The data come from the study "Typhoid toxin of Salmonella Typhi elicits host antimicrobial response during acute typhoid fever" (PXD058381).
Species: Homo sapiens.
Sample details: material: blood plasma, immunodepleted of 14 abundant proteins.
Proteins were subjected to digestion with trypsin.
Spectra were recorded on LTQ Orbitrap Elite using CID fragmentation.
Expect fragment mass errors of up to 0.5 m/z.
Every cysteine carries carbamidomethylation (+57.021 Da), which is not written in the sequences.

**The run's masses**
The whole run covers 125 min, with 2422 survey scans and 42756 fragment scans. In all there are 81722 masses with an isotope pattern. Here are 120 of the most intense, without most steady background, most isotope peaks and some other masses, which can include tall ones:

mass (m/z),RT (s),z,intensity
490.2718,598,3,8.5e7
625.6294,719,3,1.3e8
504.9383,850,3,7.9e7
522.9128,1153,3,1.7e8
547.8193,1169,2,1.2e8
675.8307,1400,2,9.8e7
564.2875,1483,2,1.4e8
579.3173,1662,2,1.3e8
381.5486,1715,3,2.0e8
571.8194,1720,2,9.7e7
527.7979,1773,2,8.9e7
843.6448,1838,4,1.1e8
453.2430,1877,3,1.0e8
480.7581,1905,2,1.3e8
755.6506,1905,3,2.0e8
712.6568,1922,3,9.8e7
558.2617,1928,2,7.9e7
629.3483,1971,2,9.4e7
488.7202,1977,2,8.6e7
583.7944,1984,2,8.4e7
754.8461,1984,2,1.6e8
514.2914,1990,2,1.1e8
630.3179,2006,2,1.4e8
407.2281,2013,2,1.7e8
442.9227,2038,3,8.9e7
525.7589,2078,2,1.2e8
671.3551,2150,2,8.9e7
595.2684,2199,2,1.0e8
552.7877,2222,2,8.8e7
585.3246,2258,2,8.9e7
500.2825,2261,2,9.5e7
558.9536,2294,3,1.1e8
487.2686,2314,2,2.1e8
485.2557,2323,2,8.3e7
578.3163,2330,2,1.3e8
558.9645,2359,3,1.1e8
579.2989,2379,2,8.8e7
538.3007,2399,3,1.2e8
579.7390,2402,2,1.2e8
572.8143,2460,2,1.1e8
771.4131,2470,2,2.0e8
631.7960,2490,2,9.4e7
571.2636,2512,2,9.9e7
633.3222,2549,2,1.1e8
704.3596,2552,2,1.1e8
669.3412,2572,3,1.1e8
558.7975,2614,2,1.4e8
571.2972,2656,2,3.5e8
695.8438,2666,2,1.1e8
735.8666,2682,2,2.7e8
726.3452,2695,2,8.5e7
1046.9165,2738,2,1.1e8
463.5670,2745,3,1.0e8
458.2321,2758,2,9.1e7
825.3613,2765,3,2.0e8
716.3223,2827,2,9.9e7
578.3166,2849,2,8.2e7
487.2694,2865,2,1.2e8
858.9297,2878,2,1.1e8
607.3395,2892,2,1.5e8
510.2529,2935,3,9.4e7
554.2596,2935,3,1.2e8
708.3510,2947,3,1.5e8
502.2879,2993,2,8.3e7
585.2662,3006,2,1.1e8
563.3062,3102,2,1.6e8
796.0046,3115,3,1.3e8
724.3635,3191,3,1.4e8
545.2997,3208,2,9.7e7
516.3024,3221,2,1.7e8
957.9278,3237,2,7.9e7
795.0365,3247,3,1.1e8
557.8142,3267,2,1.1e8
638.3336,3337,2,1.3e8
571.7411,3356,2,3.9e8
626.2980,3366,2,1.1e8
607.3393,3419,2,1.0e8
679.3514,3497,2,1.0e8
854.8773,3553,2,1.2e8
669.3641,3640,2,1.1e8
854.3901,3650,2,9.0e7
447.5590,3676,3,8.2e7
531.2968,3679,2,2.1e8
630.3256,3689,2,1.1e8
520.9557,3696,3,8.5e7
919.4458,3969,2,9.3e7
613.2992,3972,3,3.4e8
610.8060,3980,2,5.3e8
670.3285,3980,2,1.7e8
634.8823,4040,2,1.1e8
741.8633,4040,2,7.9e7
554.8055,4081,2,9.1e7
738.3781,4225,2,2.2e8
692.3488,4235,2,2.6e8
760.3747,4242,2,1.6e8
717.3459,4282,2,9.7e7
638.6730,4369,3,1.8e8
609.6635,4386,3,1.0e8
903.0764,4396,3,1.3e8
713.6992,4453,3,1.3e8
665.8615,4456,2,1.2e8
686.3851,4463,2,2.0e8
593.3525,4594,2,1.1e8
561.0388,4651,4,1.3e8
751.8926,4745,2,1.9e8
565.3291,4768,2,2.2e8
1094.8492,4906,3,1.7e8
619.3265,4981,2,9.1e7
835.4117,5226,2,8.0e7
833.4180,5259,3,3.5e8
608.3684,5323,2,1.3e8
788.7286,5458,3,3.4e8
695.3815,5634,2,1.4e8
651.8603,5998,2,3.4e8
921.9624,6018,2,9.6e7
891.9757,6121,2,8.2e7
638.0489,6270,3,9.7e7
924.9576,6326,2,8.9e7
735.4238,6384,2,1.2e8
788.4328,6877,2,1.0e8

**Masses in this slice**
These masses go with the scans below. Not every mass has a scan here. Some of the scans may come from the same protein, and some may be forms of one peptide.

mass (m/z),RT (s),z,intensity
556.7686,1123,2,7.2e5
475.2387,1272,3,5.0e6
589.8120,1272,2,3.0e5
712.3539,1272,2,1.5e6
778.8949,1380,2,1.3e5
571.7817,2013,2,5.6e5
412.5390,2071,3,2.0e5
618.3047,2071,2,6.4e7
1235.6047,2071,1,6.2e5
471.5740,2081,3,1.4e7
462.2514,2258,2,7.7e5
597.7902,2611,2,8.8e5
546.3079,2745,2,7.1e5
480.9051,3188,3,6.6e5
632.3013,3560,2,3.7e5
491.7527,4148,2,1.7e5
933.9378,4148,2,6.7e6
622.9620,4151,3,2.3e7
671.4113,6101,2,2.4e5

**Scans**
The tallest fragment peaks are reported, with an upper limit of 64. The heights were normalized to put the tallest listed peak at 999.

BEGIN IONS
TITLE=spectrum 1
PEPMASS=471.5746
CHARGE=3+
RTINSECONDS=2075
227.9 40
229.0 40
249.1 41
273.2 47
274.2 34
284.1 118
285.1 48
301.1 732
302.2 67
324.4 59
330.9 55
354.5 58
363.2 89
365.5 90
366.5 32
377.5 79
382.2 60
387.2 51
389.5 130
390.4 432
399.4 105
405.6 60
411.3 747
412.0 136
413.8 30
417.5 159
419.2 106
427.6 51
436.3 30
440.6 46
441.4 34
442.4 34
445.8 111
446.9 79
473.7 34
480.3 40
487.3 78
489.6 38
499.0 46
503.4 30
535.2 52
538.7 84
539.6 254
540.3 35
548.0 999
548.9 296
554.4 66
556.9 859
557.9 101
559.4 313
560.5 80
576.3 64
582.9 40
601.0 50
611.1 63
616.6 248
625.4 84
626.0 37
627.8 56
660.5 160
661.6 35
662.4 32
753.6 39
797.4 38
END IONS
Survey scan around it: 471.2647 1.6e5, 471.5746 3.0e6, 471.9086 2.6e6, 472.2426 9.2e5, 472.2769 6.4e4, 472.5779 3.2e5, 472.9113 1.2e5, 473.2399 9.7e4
Top hit: YHWEHTGLTLR
Confidence: very strong, 99%
From: Apolipoprotein B-100 (APOB, P04114)
Labelled peaks:
| m/z | ion |
|---|---|
| 389.5 | y3 |
| 559.4 | y5 |
| 660.5 | y6 |
| 797.4 | y7 |
| 399.4 | y7^2+ |
| 556.9 | y9^2+ |
| 625.4 | y10^2+ |
| 417.5 | y10^3+ |
| 301.1 | b2 |
| 487.3 | b3 |
| 390.4 | y7-H2O^2+ |
| 548.0 | y9-H2O^2+ |
| 273.2 | a2 |
| 616.6 | y10-H2O^2+ or b4 |
| 560.5 | y5 isotope |
| 661.6 | y6 isotope |

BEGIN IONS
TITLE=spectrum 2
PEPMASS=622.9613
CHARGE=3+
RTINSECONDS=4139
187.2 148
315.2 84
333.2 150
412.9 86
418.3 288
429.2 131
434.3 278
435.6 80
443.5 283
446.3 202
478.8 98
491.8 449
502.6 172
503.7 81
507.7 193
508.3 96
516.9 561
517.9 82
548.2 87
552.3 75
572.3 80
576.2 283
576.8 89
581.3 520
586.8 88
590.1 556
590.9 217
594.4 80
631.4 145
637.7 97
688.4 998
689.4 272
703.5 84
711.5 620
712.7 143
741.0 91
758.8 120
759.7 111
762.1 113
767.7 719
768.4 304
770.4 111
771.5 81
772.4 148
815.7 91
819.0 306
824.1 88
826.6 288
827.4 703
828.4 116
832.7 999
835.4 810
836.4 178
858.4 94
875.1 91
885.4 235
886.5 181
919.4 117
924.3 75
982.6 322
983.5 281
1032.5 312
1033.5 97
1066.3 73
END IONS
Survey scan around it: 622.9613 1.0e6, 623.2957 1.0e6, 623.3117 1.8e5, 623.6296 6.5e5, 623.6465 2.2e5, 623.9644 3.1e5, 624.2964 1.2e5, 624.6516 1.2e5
Top hit: TEHGSEMLFFGNAIEGK
Confidence: very strong, 99%
From: Apolipoprotein B-100 (APOB, P04114)
Labelled peaks:
| m/z | ion |
|---|---|
| 333.2 | y3 |
| 446.3 | y4 |
| 631.4 | y6 |
| 688.4 | y7 |
| 835.4 | y8 |
| 418.3 | y8^2+ |
| 982.6 | y9 |
| 491.8 | y9^2+ |
| 548.2 | y10^2+ |
| 819.0 | y15^2+ |
| 772.4 | b7 |
| 885.4 | b8 |
| 443.5 | b8^2+ |
| 1032.5 | b9 |
| 516.9 | b9^2+ |
| 590.1 | b10^2+ |
| 711.5 | b13^2+ |
| 767.7 | b14^2+ |
| 832.7 | b15^2+ |
| 187.2 | y2-NH3 |
| 315.2 | y3-H2O |
| 434.3 | b8-H2O^2+ |
| 581.3 | b10-H2O^2+ |
| 689.4 | y7 isotope |
| 836.4 | y8 isotope |
| 1033.5 | b9 isotope |

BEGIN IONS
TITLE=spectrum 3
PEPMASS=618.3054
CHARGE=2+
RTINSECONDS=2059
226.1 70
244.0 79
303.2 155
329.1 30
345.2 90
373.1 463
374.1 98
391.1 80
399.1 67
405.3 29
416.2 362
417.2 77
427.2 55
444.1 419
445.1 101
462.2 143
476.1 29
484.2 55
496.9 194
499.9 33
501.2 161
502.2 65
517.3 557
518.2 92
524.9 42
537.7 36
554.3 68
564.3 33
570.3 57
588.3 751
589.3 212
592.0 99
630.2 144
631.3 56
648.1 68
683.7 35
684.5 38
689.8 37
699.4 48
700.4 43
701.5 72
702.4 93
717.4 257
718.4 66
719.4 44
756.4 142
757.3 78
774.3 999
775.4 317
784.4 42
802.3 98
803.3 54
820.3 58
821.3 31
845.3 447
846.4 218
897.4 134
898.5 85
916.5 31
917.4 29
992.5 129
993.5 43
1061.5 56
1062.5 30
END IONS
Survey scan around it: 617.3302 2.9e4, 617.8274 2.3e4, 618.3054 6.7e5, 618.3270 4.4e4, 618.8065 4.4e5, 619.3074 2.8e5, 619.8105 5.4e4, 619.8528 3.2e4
Top hit: ENFAGEATLQR
Confidence: very strong, 99%
From: Apolipoprotein B-100 (APOB, P04114)
Labelled peaks:
| m/z | ion |
|---|---|
| 303.2 | y2 |
| 416.2 | y3 |
| 517.3 | y4 |
| 588.3 | y5 |
| 717.4 | y6 |
| 774.3 | y7 |
| 845.3 | y8 |
| 992.5 | y9 |
| 496.9 | y9^2+ |
| 244.0 | b2 |
| 391.1 | b3 |
| 462.2 | b4 |
| 648.1 | b6 |
| 820.3 | b8 |
| 1061.5 | b10 |
| 399.1 | y3-NH3 |
| 570.3 | y5-H2O |
| 699.4 | y6-H2O |
| 756.4 | y7-H2O |
| 226.1 | b2-H2O |
| 373.1 | b3-H2O |
| 444.1 | b4-H2O |
| 501.2 | b5-H2O |
| 630.2 | b6-H2O |
| 802.3 | b8-H2O |
| 417.2 | y3 isotope |
| 518.2 | y4 isotope |
| 589.3 | y5 isotope |
| 718.4 | y6 isotope |
| 775.4 | y7 isotope |
| 821.3 | b8 isotope |
| 846.4 | y8 isotope |
| 993.5 | y9 isotope |
| 1062.5 | b10 isotope |

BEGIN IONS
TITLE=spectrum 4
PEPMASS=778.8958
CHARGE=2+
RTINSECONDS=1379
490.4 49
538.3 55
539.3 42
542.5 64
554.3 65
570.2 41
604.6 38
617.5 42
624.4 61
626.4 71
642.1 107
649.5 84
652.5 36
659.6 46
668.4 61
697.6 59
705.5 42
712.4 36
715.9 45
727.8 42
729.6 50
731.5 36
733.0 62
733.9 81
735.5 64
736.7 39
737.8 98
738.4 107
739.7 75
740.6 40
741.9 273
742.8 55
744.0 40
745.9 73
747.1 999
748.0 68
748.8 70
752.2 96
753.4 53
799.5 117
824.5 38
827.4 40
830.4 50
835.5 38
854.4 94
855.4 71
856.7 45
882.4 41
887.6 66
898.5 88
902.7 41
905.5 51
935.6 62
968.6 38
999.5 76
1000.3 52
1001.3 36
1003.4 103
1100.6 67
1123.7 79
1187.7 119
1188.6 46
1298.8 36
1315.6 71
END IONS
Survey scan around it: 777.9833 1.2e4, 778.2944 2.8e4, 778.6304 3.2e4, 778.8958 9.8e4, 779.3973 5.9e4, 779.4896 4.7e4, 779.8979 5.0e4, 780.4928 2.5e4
Top hit: KLQSTTVM[+15.9949]NPYMK
Confidence: moderate, 65%
Also possible: KLQSTTVMNPYM[+15.9949]K (very weak, 35%)
From: Apolipoprotein B-100 (APOB, P04114)
Labelled peaks (top candidate):
| m/z | ion |
|---|---|
| 538.3 | y4 |
| 652.5 | y5 |
| 799.5 | y6 |
| 898.5 | y7 |
| 999.5 | y8 |
| 1100.6 | y9 |
| 1187.7 | y10 |
| 1315.6 | y11 |
| 905.5 | b8 |
| 649.5 | y11-H2O^2+ |
| 887.6 | b8-H2O |
| 1000.3 | y8 isotope |
| 1188.6 | y10 isotope |

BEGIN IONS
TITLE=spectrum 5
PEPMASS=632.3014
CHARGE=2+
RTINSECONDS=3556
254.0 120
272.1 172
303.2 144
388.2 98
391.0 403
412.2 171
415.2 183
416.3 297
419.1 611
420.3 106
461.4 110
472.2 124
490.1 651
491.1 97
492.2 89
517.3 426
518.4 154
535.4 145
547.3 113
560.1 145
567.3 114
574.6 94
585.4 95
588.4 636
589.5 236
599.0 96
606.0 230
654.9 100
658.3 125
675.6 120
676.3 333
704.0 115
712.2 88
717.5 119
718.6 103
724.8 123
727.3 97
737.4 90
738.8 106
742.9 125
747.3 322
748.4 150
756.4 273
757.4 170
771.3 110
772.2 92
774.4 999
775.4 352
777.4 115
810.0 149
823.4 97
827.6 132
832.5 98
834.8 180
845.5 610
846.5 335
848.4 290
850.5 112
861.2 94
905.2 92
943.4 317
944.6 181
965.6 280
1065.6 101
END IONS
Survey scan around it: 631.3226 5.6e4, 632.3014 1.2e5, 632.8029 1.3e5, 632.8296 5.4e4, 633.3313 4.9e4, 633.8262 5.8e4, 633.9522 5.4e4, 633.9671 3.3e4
Relative to scan 3, the neutral mass is about 27.99 Da heavier. Recurring here: that scan's y2, y3, y4, y5, y6, y7 and y8. Shifted by that mass: that scan's b2 to 272.1, b3 to 419.1, b4 to 490.1, b6 to 676.3, b8 to 848.4.
Top hit: [+27.9949]-ENFAGEATLQR
Confidence: strong, 90%
From: Apolipoprotein B-100 (APOB, P04114)
Labelled peaks:
| m/z | ion |
|---|---|
| 303.2 | y2 |
| 416.3 | y3 |
| 517.3 | y4 |
| 588.4 | y5 |
| 717.5 | y6 |
| 774.4 | y7 |
| 845.5 | y8 |
| 272.1 | b2 |
| 419.1 | b3 |
| 490.1 | b4 |
| 547.3 | b5 |
| 676.3 | b6 |
| 747.3 | b7 |
| 848.4 | b8 |
| 756.4 | y7-H2O |
| 254.0 | b2-H2O |
| 472.2 | b4-H2O |
| 658.3 | b6-H2O |
| 943.4 | b9-H2O |
| 491.1 | b4 isotope |
| 518.4 | y4 isotope |
| 589.5 | y5 isotope |
| 748.4 | b7 isotope |
| 775.4 | y7 isotope |
| 846.5 | y8 isotope |
| 944.6 | b9-H2O isotope |

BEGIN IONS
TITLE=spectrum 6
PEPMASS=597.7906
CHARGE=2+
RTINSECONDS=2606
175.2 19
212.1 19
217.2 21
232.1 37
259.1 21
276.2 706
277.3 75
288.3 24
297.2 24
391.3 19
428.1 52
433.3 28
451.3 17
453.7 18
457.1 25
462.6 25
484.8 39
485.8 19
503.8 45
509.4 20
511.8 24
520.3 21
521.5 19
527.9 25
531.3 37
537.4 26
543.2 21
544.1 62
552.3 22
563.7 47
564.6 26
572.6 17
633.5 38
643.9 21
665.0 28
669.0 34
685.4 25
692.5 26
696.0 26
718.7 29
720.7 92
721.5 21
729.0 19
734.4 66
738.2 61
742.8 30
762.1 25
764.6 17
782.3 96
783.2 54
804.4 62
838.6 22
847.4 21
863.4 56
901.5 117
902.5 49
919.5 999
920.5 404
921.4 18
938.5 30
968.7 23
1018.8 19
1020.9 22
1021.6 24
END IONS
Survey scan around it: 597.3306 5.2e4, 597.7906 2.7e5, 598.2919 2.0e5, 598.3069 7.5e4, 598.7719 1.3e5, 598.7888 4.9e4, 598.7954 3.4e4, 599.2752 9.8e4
Top hit: [+27.9949]-FRETLEDTR
Confidence: strong, 90%
From: Apolipoprotein B-100 (APOB, P04114)
Labelled peaks:
| m/z | ion |
|---|---|
| 175.2 | y1 |
| 276.2 | y2 |
| 391.3 | y3 |
| 520.3 | y4 |
| 633.5 | y5 |
| 734.4 | y6 |
| 863.4 | y7 |
| 804.4 | b6 |
| 919.5 | b7 |
| 259.1 | y2-NH3 |
| 901.5 | b7-H2O |
| 920.5 | b7 isotope |

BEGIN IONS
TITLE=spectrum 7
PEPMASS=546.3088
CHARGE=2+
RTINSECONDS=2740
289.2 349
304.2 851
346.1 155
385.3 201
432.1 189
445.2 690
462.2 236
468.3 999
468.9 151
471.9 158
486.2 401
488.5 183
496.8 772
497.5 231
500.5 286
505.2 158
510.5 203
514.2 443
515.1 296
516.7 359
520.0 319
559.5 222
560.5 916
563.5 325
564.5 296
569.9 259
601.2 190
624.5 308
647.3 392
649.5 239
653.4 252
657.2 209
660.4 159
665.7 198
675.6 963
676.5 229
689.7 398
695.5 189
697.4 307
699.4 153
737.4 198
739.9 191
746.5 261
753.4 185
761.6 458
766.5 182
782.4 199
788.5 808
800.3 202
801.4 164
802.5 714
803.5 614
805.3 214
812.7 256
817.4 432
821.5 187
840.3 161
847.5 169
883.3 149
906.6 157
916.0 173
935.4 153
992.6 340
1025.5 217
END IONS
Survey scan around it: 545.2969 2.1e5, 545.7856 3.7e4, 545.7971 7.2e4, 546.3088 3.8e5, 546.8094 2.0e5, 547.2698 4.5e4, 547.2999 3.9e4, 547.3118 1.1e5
Top hit: VGFIDDAVKK
Confidence: very strong, 99%
From: Apolipoprotein B-100 (APOB, P04114)
Labelled peaks:
| m/z | ion |
|---|---|
| 445.2 | y4 |
| 560.5 | y5 |
| 675.6 | y6 |
| 788.5 | y7 |
| 935.4 | y8 |
| 468.3 | y8^2+ |
| 992.6 | y9 |
| 496.8 | y9^2+ |
| 304.2 | b3 |
| 647.3 | b6 |
| 817.4 | b8 |
| 514.2 | b5-H2O |
| 676.5 | y6 isotope |

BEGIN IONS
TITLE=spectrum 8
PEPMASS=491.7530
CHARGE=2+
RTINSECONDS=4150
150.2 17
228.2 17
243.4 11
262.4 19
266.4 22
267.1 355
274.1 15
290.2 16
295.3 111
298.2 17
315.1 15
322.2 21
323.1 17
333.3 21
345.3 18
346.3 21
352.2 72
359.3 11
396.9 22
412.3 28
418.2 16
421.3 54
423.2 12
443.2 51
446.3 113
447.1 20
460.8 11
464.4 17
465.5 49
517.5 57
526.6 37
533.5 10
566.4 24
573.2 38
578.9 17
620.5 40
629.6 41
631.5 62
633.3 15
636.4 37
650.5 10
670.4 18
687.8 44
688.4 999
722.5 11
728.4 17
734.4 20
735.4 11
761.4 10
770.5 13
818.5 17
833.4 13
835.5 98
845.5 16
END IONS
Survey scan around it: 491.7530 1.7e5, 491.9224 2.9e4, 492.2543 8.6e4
Relative to scan 2, the neutral mass is about 884.37 Da lighter. Shared peaks include scan 2's y3, y4, y6, y7 and y8.
Top hit: FFGNAIEGK
Confidence: very strong, 99%
From: Apolipoprotein B-100 (APOB, P04114)
Labelled peaks:
| m/z | ion |
|---|---|
| 333.3 | y3 |
| 446.3 | y4 |
| 517.5 | y5 |
| 631.5 | y6 |
| 688.4 | y7 |
| 835.5 | y8 |
| 295.3 | b2 |
| 352.2 | b3 |
| 267.1 | a2 |

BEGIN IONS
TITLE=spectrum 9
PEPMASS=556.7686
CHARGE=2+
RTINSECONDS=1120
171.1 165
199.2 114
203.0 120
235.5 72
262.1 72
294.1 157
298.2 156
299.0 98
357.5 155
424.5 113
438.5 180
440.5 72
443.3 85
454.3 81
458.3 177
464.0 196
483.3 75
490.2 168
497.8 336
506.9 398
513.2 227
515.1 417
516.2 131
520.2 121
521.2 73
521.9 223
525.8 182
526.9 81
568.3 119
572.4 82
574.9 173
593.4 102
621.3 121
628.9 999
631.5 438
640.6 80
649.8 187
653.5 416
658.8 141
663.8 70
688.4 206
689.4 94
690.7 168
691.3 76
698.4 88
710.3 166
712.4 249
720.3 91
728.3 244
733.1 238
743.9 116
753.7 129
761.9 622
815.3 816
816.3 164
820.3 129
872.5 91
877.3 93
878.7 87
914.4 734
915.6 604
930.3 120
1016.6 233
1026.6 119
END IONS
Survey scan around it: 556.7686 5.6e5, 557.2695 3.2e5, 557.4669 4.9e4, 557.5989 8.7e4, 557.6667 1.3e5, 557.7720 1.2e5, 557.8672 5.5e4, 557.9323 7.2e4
Top hit: PTVSSSMEFK
Confidence: very strong, 98%
From: Apolipoprotein B-100 (APOB, P04114)
Labelled peaks:
| m/z | ion |
|---|---|
| 294.1 | y2 |
| 728.3 | y6 |
| 815.3 | y7 |
| 914.4 | y8 |
| 199.2 | b2 |
| 298.2 | b3 |
| 710.3 | y6-H2O |
| 454.3 | b5-H2O |
| 171.1 | a2 |
| 816.3 | y7 isotope |

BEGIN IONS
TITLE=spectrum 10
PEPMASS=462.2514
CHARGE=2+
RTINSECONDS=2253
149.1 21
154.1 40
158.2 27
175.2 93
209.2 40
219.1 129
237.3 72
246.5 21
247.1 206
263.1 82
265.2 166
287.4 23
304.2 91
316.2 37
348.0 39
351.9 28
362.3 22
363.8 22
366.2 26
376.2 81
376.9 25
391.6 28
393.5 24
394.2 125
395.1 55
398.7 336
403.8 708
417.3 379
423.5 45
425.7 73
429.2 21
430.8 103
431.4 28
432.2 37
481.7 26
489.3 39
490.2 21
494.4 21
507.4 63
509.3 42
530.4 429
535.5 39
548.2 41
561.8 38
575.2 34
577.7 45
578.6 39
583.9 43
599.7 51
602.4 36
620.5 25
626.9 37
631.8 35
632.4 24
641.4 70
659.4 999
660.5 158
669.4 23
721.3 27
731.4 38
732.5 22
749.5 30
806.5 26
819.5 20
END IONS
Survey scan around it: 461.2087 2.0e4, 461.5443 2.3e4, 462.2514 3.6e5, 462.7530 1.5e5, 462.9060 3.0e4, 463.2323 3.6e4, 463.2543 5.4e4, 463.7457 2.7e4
Top hit: [+27.9949]-VHELIER
Confidence: strong, 90%
From: Apolipoprotein B-100 (APOB, P04114)
Labelled peaks:
| m/z | ion |
|---|---|
| 175.2 | y1 |
| 304.2 | y2 |
| 417.3 | y3 |
| 530.4 | y4 |
| 659.4 | y5 |
| 398.7 | y6^2+ |
| 265.2 | b2 |
| 394.2 | b3 |
| 507.4 | b4 |
| 620.5 | b5 |
| 749.5 | b6 |
| 158.2 | y1-NH3 |
| 641.4 | y5-H2O |
| 247.1 | b2-H2O |
| 376.2 | b3-H2O |
| 489.3 | b4-H2O |
| 602.4 | b5-H2O |
| 731.4 | b6-H2O |
| 366.2 | a3 |
| 660.5 | y5 isotope |
| 732.5 | b6-H2O isotope |

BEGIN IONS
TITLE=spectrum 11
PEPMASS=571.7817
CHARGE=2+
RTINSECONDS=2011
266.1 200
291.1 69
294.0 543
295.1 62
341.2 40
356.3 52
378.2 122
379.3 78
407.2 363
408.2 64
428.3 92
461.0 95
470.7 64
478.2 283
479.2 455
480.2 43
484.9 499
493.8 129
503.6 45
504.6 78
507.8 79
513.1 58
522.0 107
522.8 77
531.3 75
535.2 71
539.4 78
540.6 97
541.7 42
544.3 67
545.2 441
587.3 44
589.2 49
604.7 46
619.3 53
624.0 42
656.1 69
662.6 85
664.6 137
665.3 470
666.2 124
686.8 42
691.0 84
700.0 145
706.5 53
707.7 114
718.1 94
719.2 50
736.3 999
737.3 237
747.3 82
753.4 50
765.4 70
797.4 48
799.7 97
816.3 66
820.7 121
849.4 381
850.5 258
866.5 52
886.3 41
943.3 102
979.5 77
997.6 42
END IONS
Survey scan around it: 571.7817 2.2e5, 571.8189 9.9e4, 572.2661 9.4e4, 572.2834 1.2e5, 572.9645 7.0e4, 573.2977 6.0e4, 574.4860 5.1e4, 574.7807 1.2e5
Top hit: [+27.9949]-AGHIAWTSSGK
Confidence: strong, 90%
From: Apolipoprotein B-100 (APOB, P04114)
Labelled peaks:
| m/z | ion |
|---|---|
| 291.1 | y3 |
| 378.2 | y4 |
| 479.2 | y5 |
| 665.3 | y6 |
| 736.3 | y7 |
| 849.4 | y8 |
| 493.8 | y9^2+ |
| 294.0 | b3 |
| 407.2 | b4 |
| 478.2 | b5 |
| 765.4 | b7 |
| 484.9 | y9-H2O^2+ |
| 747.3 | b7-H2O |
| 266.1 | a3 |
| 408.2 | b4 isotope |
| 480.2 | y5 isotope |
| 666.2 | y6 isotope |
| 737.3 | y7 isotope |
| 850.5 | y8 isotope |

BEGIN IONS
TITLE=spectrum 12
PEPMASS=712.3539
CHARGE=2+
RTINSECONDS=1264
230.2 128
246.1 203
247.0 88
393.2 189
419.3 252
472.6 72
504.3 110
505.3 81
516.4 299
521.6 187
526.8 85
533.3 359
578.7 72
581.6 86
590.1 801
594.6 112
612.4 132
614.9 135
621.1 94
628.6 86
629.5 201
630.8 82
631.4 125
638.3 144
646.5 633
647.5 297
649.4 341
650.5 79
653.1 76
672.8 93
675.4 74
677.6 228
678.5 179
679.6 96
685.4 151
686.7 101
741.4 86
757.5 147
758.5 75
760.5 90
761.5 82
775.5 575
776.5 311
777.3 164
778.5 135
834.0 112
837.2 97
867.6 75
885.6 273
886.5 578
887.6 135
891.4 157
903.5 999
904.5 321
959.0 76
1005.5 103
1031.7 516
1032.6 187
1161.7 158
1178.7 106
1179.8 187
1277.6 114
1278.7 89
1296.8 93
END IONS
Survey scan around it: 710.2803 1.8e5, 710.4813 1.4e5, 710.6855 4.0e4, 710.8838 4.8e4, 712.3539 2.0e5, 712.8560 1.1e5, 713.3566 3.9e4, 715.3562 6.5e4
Top hit: MNFKQELNGNTK
Confidence: very strong, 99%
From: Apolipoprotein B-100 (APOB, P04114)
Labelled peaks:
| m/z | ion |
|---|---|
| 419.3 | y4 |
| 533.3 | y5 |
| 646.5 | y6 |
| 775.5 | y7 |
| 903.5 | y8 |
| 1031.7 | y9 |
| 1178.7 | y10 |
| 590.1 | y10^2+ |
| 246.1 | b2 |
| 393.2 | b3 |
| 649.4 | b5 |
| 891.4 | b7 |
| 1005.5 | b8 |
| 1277.6 | b11 |
| 230.2 | y2-H2O |
| 886.5 | y8-NH3 |
| 1161.7 | y10-NH3 |
| 504.3 | b4-NH3 |
| 631.4 | b5-H2O |
| 760.5 | b6-H2O |
| 647.5 | y6 isotope |
| 650.5 | b5 isotope |
| 776.5 | y7 isotope |
| 887.6 | y8-NH3 isotope |
| 904.5 | y8 isotope |
| 1032.6 | y9 isotope |
| 1278.7 | b11 isotope |

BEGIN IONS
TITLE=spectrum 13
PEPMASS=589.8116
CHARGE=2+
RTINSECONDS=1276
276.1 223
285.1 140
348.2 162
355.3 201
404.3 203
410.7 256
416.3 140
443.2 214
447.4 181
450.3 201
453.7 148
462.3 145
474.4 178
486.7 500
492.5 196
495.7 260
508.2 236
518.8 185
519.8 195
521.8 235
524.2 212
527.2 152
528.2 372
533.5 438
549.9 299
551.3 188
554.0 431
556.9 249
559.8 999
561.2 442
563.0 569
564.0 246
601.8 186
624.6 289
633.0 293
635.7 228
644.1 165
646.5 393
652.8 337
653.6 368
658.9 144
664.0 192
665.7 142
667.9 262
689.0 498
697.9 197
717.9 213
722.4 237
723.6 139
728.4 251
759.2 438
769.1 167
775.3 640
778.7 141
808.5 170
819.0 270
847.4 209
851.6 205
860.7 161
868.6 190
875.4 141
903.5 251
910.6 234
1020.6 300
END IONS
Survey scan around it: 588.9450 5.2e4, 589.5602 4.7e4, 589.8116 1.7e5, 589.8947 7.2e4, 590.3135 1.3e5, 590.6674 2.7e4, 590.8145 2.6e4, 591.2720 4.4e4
Top hit: FKQELNGNTK
Confidence: very weak, 25%
From: Apolipoprotein B-100 (APOB, P04114), if the peptide is right
Labelled peaks:
| m/z | ion |
|---|---|
| 646.5 | y6 |
| 775.3 | y7 |
| 903.5 | y8 |
| 404.3 | b3 |
| 533.5 | y5 or b4 |

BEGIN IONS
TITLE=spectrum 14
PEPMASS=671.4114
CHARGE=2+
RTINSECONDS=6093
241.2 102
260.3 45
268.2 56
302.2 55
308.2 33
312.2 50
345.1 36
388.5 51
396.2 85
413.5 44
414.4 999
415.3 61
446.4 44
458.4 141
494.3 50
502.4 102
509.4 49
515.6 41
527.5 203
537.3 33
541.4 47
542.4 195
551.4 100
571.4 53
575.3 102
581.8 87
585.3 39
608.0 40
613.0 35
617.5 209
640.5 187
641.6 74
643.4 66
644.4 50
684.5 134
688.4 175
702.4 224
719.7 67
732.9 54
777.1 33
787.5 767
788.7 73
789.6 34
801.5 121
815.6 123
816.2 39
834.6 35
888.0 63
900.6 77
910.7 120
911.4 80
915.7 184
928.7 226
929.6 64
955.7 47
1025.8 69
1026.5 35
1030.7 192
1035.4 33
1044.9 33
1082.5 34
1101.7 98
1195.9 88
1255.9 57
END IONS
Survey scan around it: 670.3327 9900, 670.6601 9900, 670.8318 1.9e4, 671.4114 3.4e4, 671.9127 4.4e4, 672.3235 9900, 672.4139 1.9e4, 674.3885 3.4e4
Top hit: [+27.9949]-VLADKFIIPGLK
Confidence: strong, 90%
From: Apolipoprotein B-100 (APOB, P04114)
Labelled peaks:
| m/z | ion |
|---|---|
| 260.3 | y2 |
| 414.4 | y4 |
| 527.5 | y5 |
| 640.5 | y6 |
| 787.5 | y7 |
| 915.7 | y8 |
| 458.4 | y8^2+ |
| 1030.7 | y9 |
| 1101.7 | y10 |
| 551.4 | y10^2+ |
| 608.0 | y11^2+ |
| 241.2 | b2 |
| 312.2 | b3 |
| 702.4 | b6 |
| 815.6 | b7 |
| 928.7 | b8 |
| 1025.8 | b9 |
| 1195.9 | b11 |
| 509.4 | y5-H2O |
| 684.5 | b6-H2O |
| 910.7 | b8-H2O |
| 415.3 | y4 isotope |
| 641.6 | y6 isotope |
| 788.7 | y7 isotope |
| 929.6 | b8 isotope |

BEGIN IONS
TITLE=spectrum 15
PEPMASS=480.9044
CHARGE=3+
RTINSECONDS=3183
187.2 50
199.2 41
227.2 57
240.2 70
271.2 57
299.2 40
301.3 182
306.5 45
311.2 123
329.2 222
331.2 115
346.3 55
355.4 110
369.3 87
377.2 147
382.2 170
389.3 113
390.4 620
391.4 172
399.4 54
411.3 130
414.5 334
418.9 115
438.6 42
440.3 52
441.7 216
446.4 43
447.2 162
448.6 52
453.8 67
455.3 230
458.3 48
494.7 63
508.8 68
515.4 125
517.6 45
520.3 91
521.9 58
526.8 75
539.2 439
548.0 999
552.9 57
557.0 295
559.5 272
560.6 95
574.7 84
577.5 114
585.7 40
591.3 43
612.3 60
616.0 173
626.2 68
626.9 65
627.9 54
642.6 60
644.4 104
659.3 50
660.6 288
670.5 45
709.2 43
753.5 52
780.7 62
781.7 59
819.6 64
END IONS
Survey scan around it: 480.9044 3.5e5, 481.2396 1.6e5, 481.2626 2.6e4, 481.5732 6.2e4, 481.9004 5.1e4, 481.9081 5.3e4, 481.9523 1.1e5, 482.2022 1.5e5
Compared with scan 1, the neutral mass is about 27.99 Da heavier. The peaks in common include that scan's y3, y5, y6, y7^2+ and y9^2+. Shifted by that mass: that scan's b2 to 329.2, b3 to 515.4.
Top hit: [+27.9949]-YHWEHTGLTLR
Confidence: strong, 85%
From: Apolipoprotein B-100 (APOB, P04114)
Labelled peaks:
| m/z | ion |
|---|---|
| 389.3 | y3 |
| 559.5 | y5 |
| 660.6 | y6 |
| 399.4 | y7^2+ |
| 557.0 | y9^2+ |
| 329.2 | b2 |
| 515.4 | b3 |
| 644.4 | b4 |
| 441.7 | b6^2+ |
| 526.8 | b8^2+ |
| 577.5 | b9^2+ |
| 390.4 | y7-H2O^2+ |
| 548.0 | y9-H2O^2+ |
| 311.2 | b2-H2O |
| 560.6 | y5 isotope |

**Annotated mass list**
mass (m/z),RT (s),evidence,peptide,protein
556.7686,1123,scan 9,PTVSSSMEFK,APOB
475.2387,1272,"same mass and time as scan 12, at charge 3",MNFKQELNGNTK,APOB
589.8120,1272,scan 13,FKQELNGNTK (only a guess),"APOB, if the peptide is right"
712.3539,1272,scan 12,MNFKQELNGNTK,APOB
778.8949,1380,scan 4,KLQSTTVM[+15.9949]NPYMK (site uncertain),APOB
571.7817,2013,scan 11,[+27.9949]-AGHIAWTSSGK,APOB
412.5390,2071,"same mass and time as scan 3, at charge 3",ENFAGEATLQR,APOB
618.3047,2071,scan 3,ENFAGEATLQR,APOB
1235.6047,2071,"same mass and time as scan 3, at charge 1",ENFAGEATLQR,APOB
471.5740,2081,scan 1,YHWEHTGLTLR,APOB
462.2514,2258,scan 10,[+27.9949]-VHELIER,APOB
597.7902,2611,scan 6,[+27.9949]-FRETLEDTR,APOB
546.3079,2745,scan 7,VGFIDDAVKK,APOB
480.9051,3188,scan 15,[+27.9949]-YHWEHTGLTLR,APOB
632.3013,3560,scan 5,[+27.9949]-ENFAGEATLQR,APOB
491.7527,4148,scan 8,FFGNAIEGK,APOB
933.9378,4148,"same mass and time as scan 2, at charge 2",TEHGSEMLFFGNAIEGK,APOB
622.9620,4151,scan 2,TEHGSEMLFFGNAIEGK,APOB
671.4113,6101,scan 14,[+27.9949]-VLADKFIIPGLK,APOB

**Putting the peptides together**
- Scans 1, 2, 3, 4, 5, 6, 7, 8, 9, 10, 11, 12, 14 and 15: 12 peptides of Apolipoprotein B-100 (APOB, P04114). These scans cover residues 2341-2347, 2394-2403, 2512-2520, 2837-2853, 2916-2926, 3438-3449, 3452-3461, 3548-3558, 3725-3736, 4088-4098 and 4541-4553 of its 4563 residues. Scan 13 may belong here too.